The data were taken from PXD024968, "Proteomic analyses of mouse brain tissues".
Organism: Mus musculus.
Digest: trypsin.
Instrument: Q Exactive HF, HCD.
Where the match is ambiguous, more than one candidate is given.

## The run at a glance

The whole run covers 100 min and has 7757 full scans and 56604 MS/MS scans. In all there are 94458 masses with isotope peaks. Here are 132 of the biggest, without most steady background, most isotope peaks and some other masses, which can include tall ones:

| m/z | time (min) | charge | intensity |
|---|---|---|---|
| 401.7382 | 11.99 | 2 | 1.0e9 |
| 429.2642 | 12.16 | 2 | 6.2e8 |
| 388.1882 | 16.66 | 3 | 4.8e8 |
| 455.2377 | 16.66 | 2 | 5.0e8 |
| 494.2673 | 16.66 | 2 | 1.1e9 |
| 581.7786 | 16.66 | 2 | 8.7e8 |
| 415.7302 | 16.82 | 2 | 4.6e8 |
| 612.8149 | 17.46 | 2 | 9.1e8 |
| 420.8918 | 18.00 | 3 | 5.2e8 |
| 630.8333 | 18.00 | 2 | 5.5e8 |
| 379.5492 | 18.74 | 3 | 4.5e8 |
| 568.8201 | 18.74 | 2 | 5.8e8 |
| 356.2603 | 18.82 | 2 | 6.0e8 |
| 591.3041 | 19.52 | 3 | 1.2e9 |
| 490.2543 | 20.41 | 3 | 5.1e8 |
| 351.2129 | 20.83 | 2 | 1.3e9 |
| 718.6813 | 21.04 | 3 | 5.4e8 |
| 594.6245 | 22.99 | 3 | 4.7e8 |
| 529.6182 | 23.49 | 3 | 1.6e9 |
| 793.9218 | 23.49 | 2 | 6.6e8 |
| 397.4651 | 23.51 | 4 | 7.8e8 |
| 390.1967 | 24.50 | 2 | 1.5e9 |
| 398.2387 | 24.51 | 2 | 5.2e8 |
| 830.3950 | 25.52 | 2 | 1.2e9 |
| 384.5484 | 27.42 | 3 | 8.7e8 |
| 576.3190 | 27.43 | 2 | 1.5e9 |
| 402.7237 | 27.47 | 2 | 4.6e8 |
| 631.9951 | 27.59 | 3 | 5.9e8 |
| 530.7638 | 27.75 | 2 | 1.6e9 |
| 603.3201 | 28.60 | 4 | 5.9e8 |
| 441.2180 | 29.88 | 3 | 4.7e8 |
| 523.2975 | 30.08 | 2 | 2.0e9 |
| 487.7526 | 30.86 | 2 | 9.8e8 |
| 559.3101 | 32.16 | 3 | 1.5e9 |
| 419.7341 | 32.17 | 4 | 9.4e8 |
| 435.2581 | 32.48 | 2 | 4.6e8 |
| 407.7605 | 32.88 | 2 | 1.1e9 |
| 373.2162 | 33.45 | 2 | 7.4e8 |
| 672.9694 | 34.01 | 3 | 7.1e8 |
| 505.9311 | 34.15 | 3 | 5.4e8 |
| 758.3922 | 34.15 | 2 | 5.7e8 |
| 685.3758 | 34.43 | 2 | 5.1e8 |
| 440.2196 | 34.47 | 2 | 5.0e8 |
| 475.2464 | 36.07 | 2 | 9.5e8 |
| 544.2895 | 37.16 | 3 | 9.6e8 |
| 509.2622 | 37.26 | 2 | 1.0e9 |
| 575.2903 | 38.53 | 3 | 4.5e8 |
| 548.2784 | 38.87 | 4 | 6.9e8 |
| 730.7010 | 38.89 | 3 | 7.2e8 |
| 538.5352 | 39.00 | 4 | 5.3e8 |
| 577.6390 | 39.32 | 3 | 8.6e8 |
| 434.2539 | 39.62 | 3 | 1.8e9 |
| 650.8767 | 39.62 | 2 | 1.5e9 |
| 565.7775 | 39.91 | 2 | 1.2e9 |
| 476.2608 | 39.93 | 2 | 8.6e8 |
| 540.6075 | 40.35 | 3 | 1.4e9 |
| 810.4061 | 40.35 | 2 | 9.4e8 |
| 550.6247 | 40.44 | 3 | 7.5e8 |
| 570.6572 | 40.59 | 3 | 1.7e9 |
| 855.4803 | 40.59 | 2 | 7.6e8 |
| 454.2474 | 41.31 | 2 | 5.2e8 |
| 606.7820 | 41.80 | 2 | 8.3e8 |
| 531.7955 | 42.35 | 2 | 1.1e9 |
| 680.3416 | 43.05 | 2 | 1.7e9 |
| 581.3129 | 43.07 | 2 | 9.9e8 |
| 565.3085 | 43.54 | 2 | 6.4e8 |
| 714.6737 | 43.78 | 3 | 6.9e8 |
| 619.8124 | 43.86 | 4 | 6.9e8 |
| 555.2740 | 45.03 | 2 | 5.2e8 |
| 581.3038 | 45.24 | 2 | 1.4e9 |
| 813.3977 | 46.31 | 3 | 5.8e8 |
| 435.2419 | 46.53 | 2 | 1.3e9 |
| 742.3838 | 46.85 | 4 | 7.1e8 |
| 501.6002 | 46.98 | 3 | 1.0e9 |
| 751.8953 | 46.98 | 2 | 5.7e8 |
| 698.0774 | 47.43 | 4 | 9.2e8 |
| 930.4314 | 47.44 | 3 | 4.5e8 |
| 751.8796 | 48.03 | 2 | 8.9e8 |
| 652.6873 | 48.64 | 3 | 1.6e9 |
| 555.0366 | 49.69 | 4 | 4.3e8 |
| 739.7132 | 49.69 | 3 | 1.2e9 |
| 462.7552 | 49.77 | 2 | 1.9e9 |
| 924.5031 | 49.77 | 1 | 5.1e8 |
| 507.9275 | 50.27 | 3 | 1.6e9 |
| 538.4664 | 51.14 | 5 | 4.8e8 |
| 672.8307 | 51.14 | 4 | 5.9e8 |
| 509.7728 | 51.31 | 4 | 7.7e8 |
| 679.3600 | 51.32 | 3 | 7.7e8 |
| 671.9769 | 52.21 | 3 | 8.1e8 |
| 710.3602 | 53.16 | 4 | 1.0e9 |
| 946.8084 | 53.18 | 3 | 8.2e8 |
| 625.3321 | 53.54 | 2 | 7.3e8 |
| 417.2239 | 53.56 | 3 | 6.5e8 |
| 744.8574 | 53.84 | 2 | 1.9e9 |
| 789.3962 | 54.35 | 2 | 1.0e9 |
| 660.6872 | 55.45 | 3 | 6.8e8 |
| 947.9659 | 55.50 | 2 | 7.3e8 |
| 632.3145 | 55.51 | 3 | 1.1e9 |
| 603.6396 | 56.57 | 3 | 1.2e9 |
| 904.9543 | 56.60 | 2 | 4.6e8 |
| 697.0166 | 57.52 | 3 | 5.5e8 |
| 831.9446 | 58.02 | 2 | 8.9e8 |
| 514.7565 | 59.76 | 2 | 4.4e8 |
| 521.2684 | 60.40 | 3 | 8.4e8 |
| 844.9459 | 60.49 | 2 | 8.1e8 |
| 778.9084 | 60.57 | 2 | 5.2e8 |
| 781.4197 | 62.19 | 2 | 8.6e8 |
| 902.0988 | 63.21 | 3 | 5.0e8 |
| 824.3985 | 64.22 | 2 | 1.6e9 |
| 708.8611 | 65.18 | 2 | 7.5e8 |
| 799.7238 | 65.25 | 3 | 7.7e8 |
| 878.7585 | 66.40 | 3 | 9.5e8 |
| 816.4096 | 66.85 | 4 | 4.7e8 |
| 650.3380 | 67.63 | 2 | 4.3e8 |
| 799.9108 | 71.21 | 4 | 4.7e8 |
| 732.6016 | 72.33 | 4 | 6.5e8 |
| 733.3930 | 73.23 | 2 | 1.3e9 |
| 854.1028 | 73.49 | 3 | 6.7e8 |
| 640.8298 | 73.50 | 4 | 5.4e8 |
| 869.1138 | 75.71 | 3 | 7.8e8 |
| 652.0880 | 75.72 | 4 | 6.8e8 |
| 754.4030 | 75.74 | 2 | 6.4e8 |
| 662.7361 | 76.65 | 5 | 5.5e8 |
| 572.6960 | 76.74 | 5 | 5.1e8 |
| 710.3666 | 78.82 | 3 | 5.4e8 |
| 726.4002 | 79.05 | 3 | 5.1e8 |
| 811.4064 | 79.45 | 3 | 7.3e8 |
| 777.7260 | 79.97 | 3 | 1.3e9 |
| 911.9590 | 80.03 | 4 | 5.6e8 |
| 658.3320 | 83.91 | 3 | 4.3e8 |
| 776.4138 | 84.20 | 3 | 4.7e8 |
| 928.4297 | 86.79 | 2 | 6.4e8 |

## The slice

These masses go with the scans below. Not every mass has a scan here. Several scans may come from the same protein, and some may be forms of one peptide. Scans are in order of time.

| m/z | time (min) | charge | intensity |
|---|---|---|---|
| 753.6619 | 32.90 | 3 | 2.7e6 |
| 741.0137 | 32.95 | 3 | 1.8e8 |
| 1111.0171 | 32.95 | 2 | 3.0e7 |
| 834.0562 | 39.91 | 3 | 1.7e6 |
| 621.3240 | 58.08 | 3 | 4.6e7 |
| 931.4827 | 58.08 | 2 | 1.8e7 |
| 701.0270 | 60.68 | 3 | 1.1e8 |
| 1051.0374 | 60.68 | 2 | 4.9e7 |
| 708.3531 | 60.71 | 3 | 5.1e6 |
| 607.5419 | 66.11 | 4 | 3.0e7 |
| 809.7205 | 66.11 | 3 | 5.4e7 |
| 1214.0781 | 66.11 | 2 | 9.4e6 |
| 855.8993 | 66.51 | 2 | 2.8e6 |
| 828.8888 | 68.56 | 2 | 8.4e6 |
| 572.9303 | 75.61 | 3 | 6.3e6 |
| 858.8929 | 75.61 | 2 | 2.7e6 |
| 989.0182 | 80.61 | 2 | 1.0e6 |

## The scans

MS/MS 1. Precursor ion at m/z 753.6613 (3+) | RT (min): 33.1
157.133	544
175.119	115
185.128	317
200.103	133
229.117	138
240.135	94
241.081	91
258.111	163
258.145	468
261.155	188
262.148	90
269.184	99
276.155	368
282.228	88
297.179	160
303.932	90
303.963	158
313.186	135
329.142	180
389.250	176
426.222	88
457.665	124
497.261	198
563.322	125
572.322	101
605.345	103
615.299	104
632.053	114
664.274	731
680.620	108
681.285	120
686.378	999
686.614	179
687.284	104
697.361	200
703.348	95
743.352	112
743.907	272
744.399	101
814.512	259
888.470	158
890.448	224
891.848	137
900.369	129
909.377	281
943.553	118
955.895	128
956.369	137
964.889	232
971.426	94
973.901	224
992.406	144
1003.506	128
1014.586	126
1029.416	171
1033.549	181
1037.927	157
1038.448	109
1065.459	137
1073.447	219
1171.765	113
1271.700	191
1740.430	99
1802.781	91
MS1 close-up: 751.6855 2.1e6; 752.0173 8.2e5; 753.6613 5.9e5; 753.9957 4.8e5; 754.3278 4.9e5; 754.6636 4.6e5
Peptide: LAQESTMDVENDKQQLDEK + a calcium ion in place of two protons (+37.947 Da) (site open)
Probability: 0.40
Could also be: other (0.60)
Interpreted peaks:
ion	m/z
a(2)	157.133
b(2)	185.128
y(2)-H2O	258.145
y(2)	276.155
b(3)	313.186
internal AQE	329.142
y(5)-NH3	615.299
y(7)	888.470
y(15)-H2O++	900.369
y(15)++	909.377
y(16)-H2O++	964.889
y(16)++	973.901
b(17)++	992.406
y(8)	1003.506
y(17)-NH3++	1029.416
y(17)++	1037.927
y(18)++	1073.447

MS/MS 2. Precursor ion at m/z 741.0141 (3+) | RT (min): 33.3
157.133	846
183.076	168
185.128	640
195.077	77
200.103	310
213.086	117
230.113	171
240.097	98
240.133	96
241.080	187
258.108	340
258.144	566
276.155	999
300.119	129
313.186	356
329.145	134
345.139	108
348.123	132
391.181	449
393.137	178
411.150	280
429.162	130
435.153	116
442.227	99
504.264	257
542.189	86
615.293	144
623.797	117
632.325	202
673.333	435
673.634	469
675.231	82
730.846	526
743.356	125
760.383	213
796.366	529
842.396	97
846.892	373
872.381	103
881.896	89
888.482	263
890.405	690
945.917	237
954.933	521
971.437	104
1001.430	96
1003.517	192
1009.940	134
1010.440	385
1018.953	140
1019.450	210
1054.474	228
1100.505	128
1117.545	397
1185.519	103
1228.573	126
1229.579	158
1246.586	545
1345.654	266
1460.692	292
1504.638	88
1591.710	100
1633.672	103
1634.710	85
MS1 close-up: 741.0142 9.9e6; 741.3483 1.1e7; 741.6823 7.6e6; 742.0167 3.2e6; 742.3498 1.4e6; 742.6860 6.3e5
Peptide: LAQESTMDVENDKQQLDEK
Probability: 0.99
Could also be: nothing close
Interpreted peaks:
ion	m/z
a(2)	157.133
b(2)	185.128
internal AQ	200.103
internal QE-CO	230.113
internal QE-H2O	240.097
internal QE	258.108
y(2)-H2O	258.144
y(2)	276.155
b(3)	313.186
internal AQE	329.145
internal QES	345.139
internal TMD	348.123
y(3)	391.181
internal STMD	435.153
b(4)	442.227
y(4)	504.264
y(5)-NH3	615.293
y(10)++	623.797
y(5)	632.325
y(11)++	673.333
y(12)++	730.846
y(6)-NH3	743.356
y(6)	760.383
y(13)++	796.366
y(14)++	846.892
y(15)-NH3++	881.896
y(7)	888.482
y(15)++	890.405
y(16)-H2O++	945.917
y(16)++	954.933
y(17)-H2O++	1009.940
y(17)-NH3++	1010.440
y(17)++	1018.953
y(17)++ isotope	1019.450
y(18)++	1054.474
y(9)	1117.545
y(10)-H2O	1228.573
y(10)-H2O isotope	1229.579
y(10)	1246.586
y(11)	1345.654
y(12)	1460.692
y(13)	1591.710

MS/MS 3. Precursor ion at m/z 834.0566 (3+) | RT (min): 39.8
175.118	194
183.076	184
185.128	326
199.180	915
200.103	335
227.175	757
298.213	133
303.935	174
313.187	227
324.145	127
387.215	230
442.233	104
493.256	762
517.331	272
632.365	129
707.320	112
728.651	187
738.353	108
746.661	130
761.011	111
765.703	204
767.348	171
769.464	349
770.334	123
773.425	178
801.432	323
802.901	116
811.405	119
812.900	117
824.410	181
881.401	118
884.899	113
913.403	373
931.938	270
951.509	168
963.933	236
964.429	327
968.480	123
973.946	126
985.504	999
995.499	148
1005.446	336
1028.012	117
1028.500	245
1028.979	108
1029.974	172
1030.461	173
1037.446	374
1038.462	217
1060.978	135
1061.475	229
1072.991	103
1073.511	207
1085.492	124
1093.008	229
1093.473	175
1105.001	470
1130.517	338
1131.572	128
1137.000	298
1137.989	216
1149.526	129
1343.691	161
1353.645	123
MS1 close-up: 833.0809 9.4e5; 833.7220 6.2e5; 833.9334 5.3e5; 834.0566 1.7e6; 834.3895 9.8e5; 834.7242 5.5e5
Peptide: LAQESTMDVENDKQQLDEKLK, carrying a calcium ion in place of two protons (+37.947 Da) at an undetermined site
Probability: 0.40
Could also be: other (0.60)
Interpreted peaks:
ion	m/z
b(2)	185.128
b(3)	313.187
b(4)	442.233
y(4)	517.331
y(5)	632.365
y(13)++	812.900
y(17)++	1029.974
y(18)-H2O++	1085.492
y(19)-H2O++	1149.526

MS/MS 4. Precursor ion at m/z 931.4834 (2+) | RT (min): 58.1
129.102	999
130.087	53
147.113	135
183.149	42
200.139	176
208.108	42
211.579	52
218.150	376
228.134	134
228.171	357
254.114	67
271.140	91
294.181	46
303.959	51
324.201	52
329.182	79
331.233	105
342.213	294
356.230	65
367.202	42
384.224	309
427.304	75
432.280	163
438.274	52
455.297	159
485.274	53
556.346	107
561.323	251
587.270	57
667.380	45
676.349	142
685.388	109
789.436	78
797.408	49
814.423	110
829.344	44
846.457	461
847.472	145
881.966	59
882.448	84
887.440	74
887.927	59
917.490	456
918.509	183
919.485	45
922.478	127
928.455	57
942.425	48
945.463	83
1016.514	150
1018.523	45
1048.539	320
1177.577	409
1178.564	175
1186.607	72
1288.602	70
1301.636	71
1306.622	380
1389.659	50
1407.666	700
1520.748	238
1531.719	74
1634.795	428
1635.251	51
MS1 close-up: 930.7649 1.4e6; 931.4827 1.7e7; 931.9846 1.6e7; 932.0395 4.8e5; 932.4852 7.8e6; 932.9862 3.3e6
Peptide: VKNLTEEMAGLDETIAK
Probability: 0.99
Could also be: nothing close
Interpreted peaks:
ion	m/z
y(1)-H2O	129.102
y(1)-NH3	130.087
y(1)	147.113
y(2)-H2O	200.139
y(2)	218.150
internal NL	228.134
b(2)	228.171
b(3)-H2O	324.201
internal NLT	329.182
y(3)	331.233
b(3)	342.213
internal KNL	356.230
a(4)	427.304
y(4)	432.280
b(4)-NH3	438.274
b(4)	455.297
b(5)	556.346
y(5)	561.323
b(6)-H2O	667.380
y(6)	676.349
b(6)	685.388
y(7)	789.436
b(7)-NH3	797.408
b(7)	814.423
y(8)	846.457
y(9)	917.490
parent-H2O++	922.478
b(8)-NH3	928.455
b(8)	945.463
b(9)	1016.514
y(10)	1048.539
y(11)	1177.577
b(11)	1186.607
y(12)-H2O	1288.602
b(12)	1301.636
y(12)	1306.622
y(13)-H2O	1389.659
y(13)	1407.666
y(14)	1520.748
b(14)	1531.719
y(15)	1634.795

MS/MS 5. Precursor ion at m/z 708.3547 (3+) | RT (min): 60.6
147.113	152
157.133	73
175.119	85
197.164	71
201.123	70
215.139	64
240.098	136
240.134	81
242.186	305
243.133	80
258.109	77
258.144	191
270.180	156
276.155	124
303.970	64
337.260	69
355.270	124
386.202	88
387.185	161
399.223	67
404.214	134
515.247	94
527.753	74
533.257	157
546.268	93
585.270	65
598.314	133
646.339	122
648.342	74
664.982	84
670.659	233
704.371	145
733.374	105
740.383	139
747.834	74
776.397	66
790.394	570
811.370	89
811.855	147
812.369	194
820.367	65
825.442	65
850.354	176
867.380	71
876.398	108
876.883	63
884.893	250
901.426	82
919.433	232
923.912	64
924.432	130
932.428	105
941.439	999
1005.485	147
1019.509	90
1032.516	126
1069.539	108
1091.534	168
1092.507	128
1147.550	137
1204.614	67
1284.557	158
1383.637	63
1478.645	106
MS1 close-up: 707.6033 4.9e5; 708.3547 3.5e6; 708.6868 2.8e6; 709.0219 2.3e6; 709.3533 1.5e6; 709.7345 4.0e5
Peptide: IKLEQQVDDLEGSLEQEK with a sodium ion in place of a proton (+21.982 Da); the site is not settled
Probability: 0.90
Could also be: nothing close
Interpreted peaks:
ion	m/z
y(1)	147.113
internal SL	201.123
internal LE-CO	215.139
internal EQ-H2O	240.098
b(2)	242.186
internal LE	243.133
internal EQ	258.109
y(2)-H2O	258.144
y(2)	276.155
b(3)-H2O	337.260
b(3)	355.270
y(3)-H2O	386.202
y(3)-NH3	387.185
y(3)	404.214
y(4)-H2O	515.247
y(4)	533.257
b(9)++	546.268
y(5)	646.339
y(17)+++	670.659
y(6)	733.374
y(13)-NH3++	747.834
y(7)	790.394
y(14)-H2O++	811.370
y(14)-NH3++	811.855
y(14)++	820.367
y(15)++	884.893
y(8)-H2O	901.426
y(8)	919.433
y(16)-H2O++	932.428
y(16)++	941.439
y(17)++	1005.485
y(9)	1032.516
b(9)	1091.534
y(10)	1147.550
b(10)	1204.614
y(11)	1284.557
y(12)	1383.637

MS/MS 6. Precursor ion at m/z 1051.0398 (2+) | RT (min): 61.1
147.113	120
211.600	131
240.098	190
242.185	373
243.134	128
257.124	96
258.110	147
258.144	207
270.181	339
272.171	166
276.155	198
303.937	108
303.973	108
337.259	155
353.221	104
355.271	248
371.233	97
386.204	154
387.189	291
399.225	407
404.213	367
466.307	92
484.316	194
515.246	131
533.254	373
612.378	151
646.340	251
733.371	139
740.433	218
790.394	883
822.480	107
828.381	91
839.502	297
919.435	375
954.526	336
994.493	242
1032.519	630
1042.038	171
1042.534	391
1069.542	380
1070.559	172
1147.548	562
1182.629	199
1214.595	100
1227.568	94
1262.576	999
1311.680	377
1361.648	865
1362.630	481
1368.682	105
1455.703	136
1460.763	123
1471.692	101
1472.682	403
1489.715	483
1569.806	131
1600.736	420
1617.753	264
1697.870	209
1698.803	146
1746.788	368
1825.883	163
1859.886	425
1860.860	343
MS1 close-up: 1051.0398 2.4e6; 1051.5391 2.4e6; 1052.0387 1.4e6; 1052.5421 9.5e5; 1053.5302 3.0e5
Compared with scan 5, the neutral mass is about 21.98 Da lighter. Recurring here: scan 5's y(3), y(4), y(5), y(6), y(7), y(8), y(9) and y(10). Moved by the same mass, divided by the ion's charge: that scan's b(9) to 1069.542, b(10) to 1182.629, y(11) to 1262.576, y(12) to 1361.648, y(17)++ to 994.493.
Peptide: IKLEQQVDDLEGSLEQEK
Probability: 0.99
Could also be: nothing close
Interpreted peaks:
ion	m/z
y(1)	147.113
internal EQ-H2O	240.098
b(2)	242.185
internal LE	243.134
internal QQ	257.124
internal EQ	258.110
y(2)-H2O	258.144
y(2)	276.155
b(3)-H2O	337.259
b(3)	355.271
y(3)-H2O	386.204
y(3)-NH3	387.189
y(3)	404.213
b(4)-H2O	466.307
b(4)	484.316
y(4)-H2O	515.246
y(4)	533.254
b(5)	612.378
y(5)	646.340
y(6)	733.371
b(6)	740.433
y(7)	790.394
b(7)-NH3	822.480
b(7)	839.502
y(8)	919.435
b(8)	954.526
y(17)++	994.493
y(9)	1032.519
parent-H2O++	1042.038
parent-NH3++	1042.534
b(9)	1069.542
y(10)	1147.548
b(10)	1182.629
y(11)	1262.576
b(11)	1311.680
y(12)	1361.648
b(12)	1368.682
y(13)-H2O	1471.692
y(13)-NH3	1472.682
y(13)	1489.715
y(14)-NH3	1600.736
y(14)	1617.753
b(15)	1697.870
y(15)	1746.788
b(16)	1825.883
y(16)	1859.886

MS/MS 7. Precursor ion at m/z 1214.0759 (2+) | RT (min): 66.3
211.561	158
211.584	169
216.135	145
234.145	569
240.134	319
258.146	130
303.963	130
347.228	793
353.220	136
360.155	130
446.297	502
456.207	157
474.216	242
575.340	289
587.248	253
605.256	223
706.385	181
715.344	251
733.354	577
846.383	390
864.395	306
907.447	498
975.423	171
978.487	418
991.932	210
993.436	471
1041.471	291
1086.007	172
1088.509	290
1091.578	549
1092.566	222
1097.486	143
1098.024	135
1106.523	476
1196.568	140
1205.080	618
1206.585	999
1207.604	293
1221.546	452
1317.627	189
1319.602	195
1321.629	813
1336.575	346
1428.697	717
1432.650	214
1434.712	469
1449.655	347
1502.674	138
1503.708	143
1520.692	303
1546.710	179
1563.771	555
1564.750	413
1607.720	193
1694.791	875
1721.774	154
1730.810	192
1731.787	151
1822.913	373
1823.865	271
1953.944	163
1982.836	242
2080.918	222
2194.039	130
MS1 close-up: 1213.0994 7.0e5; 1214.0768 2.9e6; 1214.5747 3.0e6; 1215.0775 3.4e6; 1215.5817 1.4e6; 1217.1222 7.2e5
Peptide: EKSEMKMEIDDLASNMEVISK
Probability: 0.99
Could also be: nothing close
Interpreted peaks:
ion	m/z
y(2)-H2O	216.135
y(2)	234.145
b(2)-H2O	240.134
b(2)	258.146
y(3)	347.228
internal MEV	360.155
y(4)	446.297
b(4)-H2O	456.207
b(4)	474.216
y(5)	575.340
b(5)-H2O	587.248
b(5)	605.256
y(6)	706.385
b(6)-H2O	715.344
b(6)	733.354
b(7)-H2O	846.383
b(7)	864.395
y(8)	907.447
b(8)-H2O	975.423
y(9)	978.487
b(8)	993.436
b(9)-H2O	1088.509
y(10)	1091.578
b(9)	1106.523
parent-H2O++	1205.080
y(11)	1206.585
b(10)	1221.546
y(12)	1321.629
b(11)	1336.575
b(12)-NH3	1432.650
y(13)	1434.712
b(12)	1449.655
b(13)-H2O	1502.674
b(13)	1520.692
y(14)-NH3	1546.710
y(14)	1563.771
b(14)	1607.720
y(15)	1694.791
b(15)	1721.774
y(16)	1822.913
y(17)	1953.944
b(18)	2080.918

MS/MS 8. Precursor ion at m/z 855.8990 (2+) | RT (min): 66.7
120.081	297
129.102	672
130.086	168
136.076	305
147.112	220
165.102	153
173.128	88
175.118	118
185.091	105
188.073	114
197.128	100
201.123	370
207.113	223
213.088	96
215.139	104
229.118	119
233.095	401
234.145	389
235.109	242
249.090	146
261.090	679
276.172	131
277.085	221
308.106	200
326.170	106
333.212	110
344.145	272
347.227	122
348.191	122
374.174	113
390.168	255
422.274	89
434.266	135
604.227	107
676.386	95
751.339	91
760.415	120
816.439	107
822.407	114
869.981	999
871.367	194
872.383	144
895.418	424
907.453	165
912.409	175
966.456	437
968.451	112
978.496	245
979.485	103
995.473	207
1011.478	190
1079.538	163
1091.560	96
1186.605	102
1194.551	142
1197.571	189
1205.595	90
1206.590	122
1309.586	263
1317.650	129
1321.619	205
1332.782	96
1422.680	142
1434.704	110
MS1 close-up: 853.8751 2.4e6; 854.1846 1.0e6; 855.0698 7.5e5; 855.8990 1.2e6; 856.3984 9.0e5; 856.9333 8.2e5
Against scan 7, the neutral mass is about 716.35 Da lighter. Recurring here: that scan's y(2), y(3), y(8), y(9), y(10), y(11), y(12) and y(13). Moved by the same mass: scan 7's b(8) to 277.085 (b(2) here), b(9) to 390.168 (b(3) here).
Peptide: M[Oxidation]EIDDLASNMEVISK
Probability: 0.99
Could also be: nothing close
Interpreted peaks:
ion	m/z
y(1)-H2O	129.102
y(1)-NH3	130.086
y(1)	147.112
b(2)-CH4SO	213.088
y(2)	234.145
a(2)	249.090
b(2)	277.085
b(3)-CH4SO	326.170
y(3)	347.227
b(3)	390.168
y(8)	907.453
y(9)	978.496
y(10)	1091.560
y(11)	1206.590
y(12)	1321.619
y(13)	1434.704

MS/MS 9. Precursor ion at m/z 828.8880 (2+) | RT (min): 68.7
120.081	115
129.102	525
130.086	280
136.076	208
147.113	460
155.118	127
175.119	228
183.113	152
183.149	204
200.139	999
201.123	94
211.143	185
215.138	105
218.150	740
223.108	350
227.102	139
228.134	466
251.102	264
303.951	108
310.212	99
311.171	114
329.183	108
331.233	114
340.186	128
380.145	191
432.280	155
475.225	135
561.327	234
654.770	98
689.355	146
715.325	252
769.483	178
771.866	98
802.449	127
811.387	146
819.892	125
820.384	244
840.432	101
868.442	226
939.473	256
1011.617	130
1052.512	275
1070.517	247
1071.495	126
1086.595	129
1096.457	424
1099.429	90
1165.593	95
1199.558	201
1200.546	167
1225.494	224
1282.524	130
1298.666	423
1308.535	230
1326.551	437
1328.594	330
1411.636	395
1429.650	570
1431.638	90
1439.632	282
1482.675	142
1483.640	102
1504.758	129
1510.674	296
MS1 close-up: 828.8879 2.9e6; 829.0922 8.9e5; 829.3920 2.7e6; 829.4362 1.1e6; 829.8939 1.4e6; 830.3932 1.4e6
Peptide: no reliable match

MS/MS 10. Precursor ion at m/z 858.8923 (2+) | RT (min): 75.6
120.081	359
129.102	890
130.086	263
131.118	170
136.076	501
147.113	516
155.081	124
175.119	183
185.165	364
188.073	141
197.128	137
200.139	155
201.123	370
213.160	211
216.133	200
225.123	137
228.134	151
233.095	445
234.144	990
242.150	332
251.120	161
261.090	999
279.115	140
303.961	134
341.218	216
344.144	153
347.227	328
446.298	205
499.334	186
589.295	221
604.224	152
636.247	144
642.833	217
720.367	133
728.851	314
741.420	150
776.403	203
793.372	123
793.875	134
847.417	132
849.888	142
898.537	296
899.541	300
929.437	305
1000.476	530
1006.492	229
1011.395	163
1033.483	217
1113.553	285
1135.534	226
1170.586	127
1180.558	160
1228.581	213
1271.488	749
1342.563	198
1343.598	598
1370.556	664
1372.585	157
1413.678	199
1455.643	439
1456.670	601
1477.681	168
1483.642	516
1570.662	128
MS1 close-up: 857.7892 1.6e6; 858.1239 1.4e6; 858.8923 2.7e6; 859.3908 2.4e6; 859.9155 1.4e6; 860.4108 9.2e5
Compared with scan 8, the neutral mass is about 5.99 Da heavier. Recurring here: that scan's y(1), y(2) and y(3).
Peptide: MEIDDLASNMEVISK with a sodium ion in place of a proton (+21.982 Da) (unlocalised)
Probability: 0.90
Could also be: nothing close
Interpreted peaks:
ion	m/z
y(1)-H2O	129.102
y(1)-NH3	130.086
y(1)	147.113
internal VI-CO	185.165
internal IS	201.123
internal VI	213.160
y(2)-H2O	216.133
a(2)	233.095
y(2)	234.144
b(2)	261.090
internal IDD	344.144
y(3)	347.227
y(4)	446.298
b(5)	604.224
y(13)++	728.851
y(14)++	793.372
y(14)++ isotope	793.875
parent-H2O++	849.888
y(8)	929.437
y(9)	1000.476
y(10)	1113.553
y(11)	1228.581
b(11)	1271.488
a(12)	1342.563
y(12)	1343.598
b(12)	1370.556
a(13)	1455.643
b(13)	1483.642
b(14)	1570.662

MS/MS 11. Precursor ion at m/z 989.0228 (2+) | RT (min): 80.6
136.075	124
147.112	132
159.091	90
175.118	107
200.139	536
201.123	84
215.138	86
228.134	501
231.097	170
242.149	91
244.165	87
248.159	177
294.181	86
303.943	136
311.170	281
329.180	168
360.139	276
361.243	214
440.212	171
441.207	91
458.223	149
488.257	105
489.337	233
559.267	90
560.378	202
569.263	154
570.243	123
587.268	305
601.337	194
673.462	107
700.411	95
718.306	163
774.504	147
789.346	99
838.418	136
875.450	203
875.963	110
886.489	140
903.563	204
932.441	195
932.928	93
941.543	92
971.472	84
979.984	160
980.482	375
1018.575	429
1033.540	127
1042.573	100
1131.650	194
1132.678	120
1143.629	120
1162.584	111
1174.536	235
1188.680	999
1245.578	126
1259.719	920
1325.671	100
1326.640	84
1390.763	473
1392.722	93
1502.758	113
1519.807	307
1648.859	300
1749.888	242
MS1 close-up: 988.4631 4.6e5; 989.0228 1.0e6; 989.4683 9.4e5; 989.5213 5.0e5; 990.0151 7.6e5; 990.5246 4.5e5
Peptide: NLTEEMAGLDETIAKLTK
Probability: 0.90
Could also be: nothing close
Interpreted peaks:
ion	m/z
y(1)	147.112
a(2)	200.139
internal LT	215.138
b(2)	228.134
internal TE	231.097
internal AGL	242.149
y(2)	248.159
b(3)-H2O	311.170
b(3)	329.180
internal TEE	360.139
y(3)	361.243
b(4)-H2O	440.212
b(4)	458.223
y(4)	489.337
a(5)	559.267
y(5)	560.378
b(5)-H2O	569.263
b(5)-NH3	570.243
b(5)	587.268
y(6)	673.462
b(6)	718.306
y(7)	774.504
b(7)	789.346
y(16)++	875.450
y(8)	903.563
parent-NH3++	980.482
y(9)	1018.575
y(10)	1131.650
y(11)	1188.680
y(12)	1259.719
y(13)	1390.763
y(14)-NH3	1502.758
y(14)	1519.807
y(15)	1648.859
y(16)	1749.888

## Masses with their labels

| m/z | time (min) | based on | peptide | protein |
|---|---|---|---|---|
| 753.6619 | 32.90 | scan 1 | LAQESTMDVENDKQQLDEK with a calcium ion in place of two protons (+37.947 Da); the site is not settled (only a guess) | Myh1, if the peptide is right |
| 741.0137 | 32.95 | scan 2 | LAQESTMDVENDKQQLDEK | Myh1 |
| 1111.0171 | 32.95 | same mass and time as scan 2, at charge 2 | LAQESTMDVENDKQQLDEK | Myh1 |
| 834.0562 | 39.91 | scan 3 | LAQESTMDVENDKQQLDEKLK, carrying a calcium ion in place of two protons (+37.947 Da) at an undetermined site (only a guess) | Myh1, if the peptide is right |
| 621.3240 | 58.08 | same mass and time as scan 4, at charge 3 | VKNLTEEMAGLDETIAK | Myh1 (or a close relative) |
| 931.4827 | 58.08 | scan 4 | VKNLTEEMAGLDETIAK | Myh1 (or a close relative) |
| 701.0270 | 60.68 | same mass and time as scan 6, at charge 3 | IKLEQQVDDLEGSLEQEK | Myh1 (or a close relative) |
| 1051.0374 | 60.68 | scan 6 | IKLEQQVDDLEGSLEQEK | Myh1 (or a close relative) |
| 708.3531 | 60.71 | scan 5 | IKLEQQVDDLEGSLEQEK plus a sodium ion in place of a proton (+21.982 Da), site not determined | Myh1 (or a close relative) |
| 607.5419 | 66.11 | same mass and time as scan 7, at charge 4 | EKSEMKMEIDDLASNMEVISK | Myh1 |
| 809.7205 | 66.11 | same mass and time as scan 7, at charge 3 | EKSEMKMEIDDLASNMEVISK | Myh1 |
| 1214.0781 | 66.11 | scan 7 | EKSEMKMEIDDLASNMEVISK | Myh1 |
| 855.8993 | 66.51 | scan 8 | M[Oxidation]EIDDLASNMEVISK | Myh1 |
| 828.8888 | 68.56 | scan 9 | unassigned | - |
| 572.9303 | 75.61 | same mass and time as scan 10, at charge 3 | MEIDDLASNMEVISK, carrying a sodium ion in place of a proton (+21.982 Da) at an undetermined site | Myh1 |
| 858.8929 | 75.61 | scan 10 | MEIDDLASNMEVISK + a sodium ion in place of a proton (+21.982 Da) (site open) | Myh1 |
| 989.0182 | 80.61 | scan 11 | NLTEEMAGLDETIAKLTK | Myh1 (or a close relative) |

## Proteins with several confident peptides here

- Scans 2, 4, 5, 6, 7, 8, 10 and 11: 6 peptides of Myosin-1 (Myh1, Q5SX40). These scans cover residues 982-1001, 1032-1049, 1068-1086 and 1227-1247 of its 1942 residues. 3 of the peptides could also come from a close relative. Scans 1 and 3 may belong here too.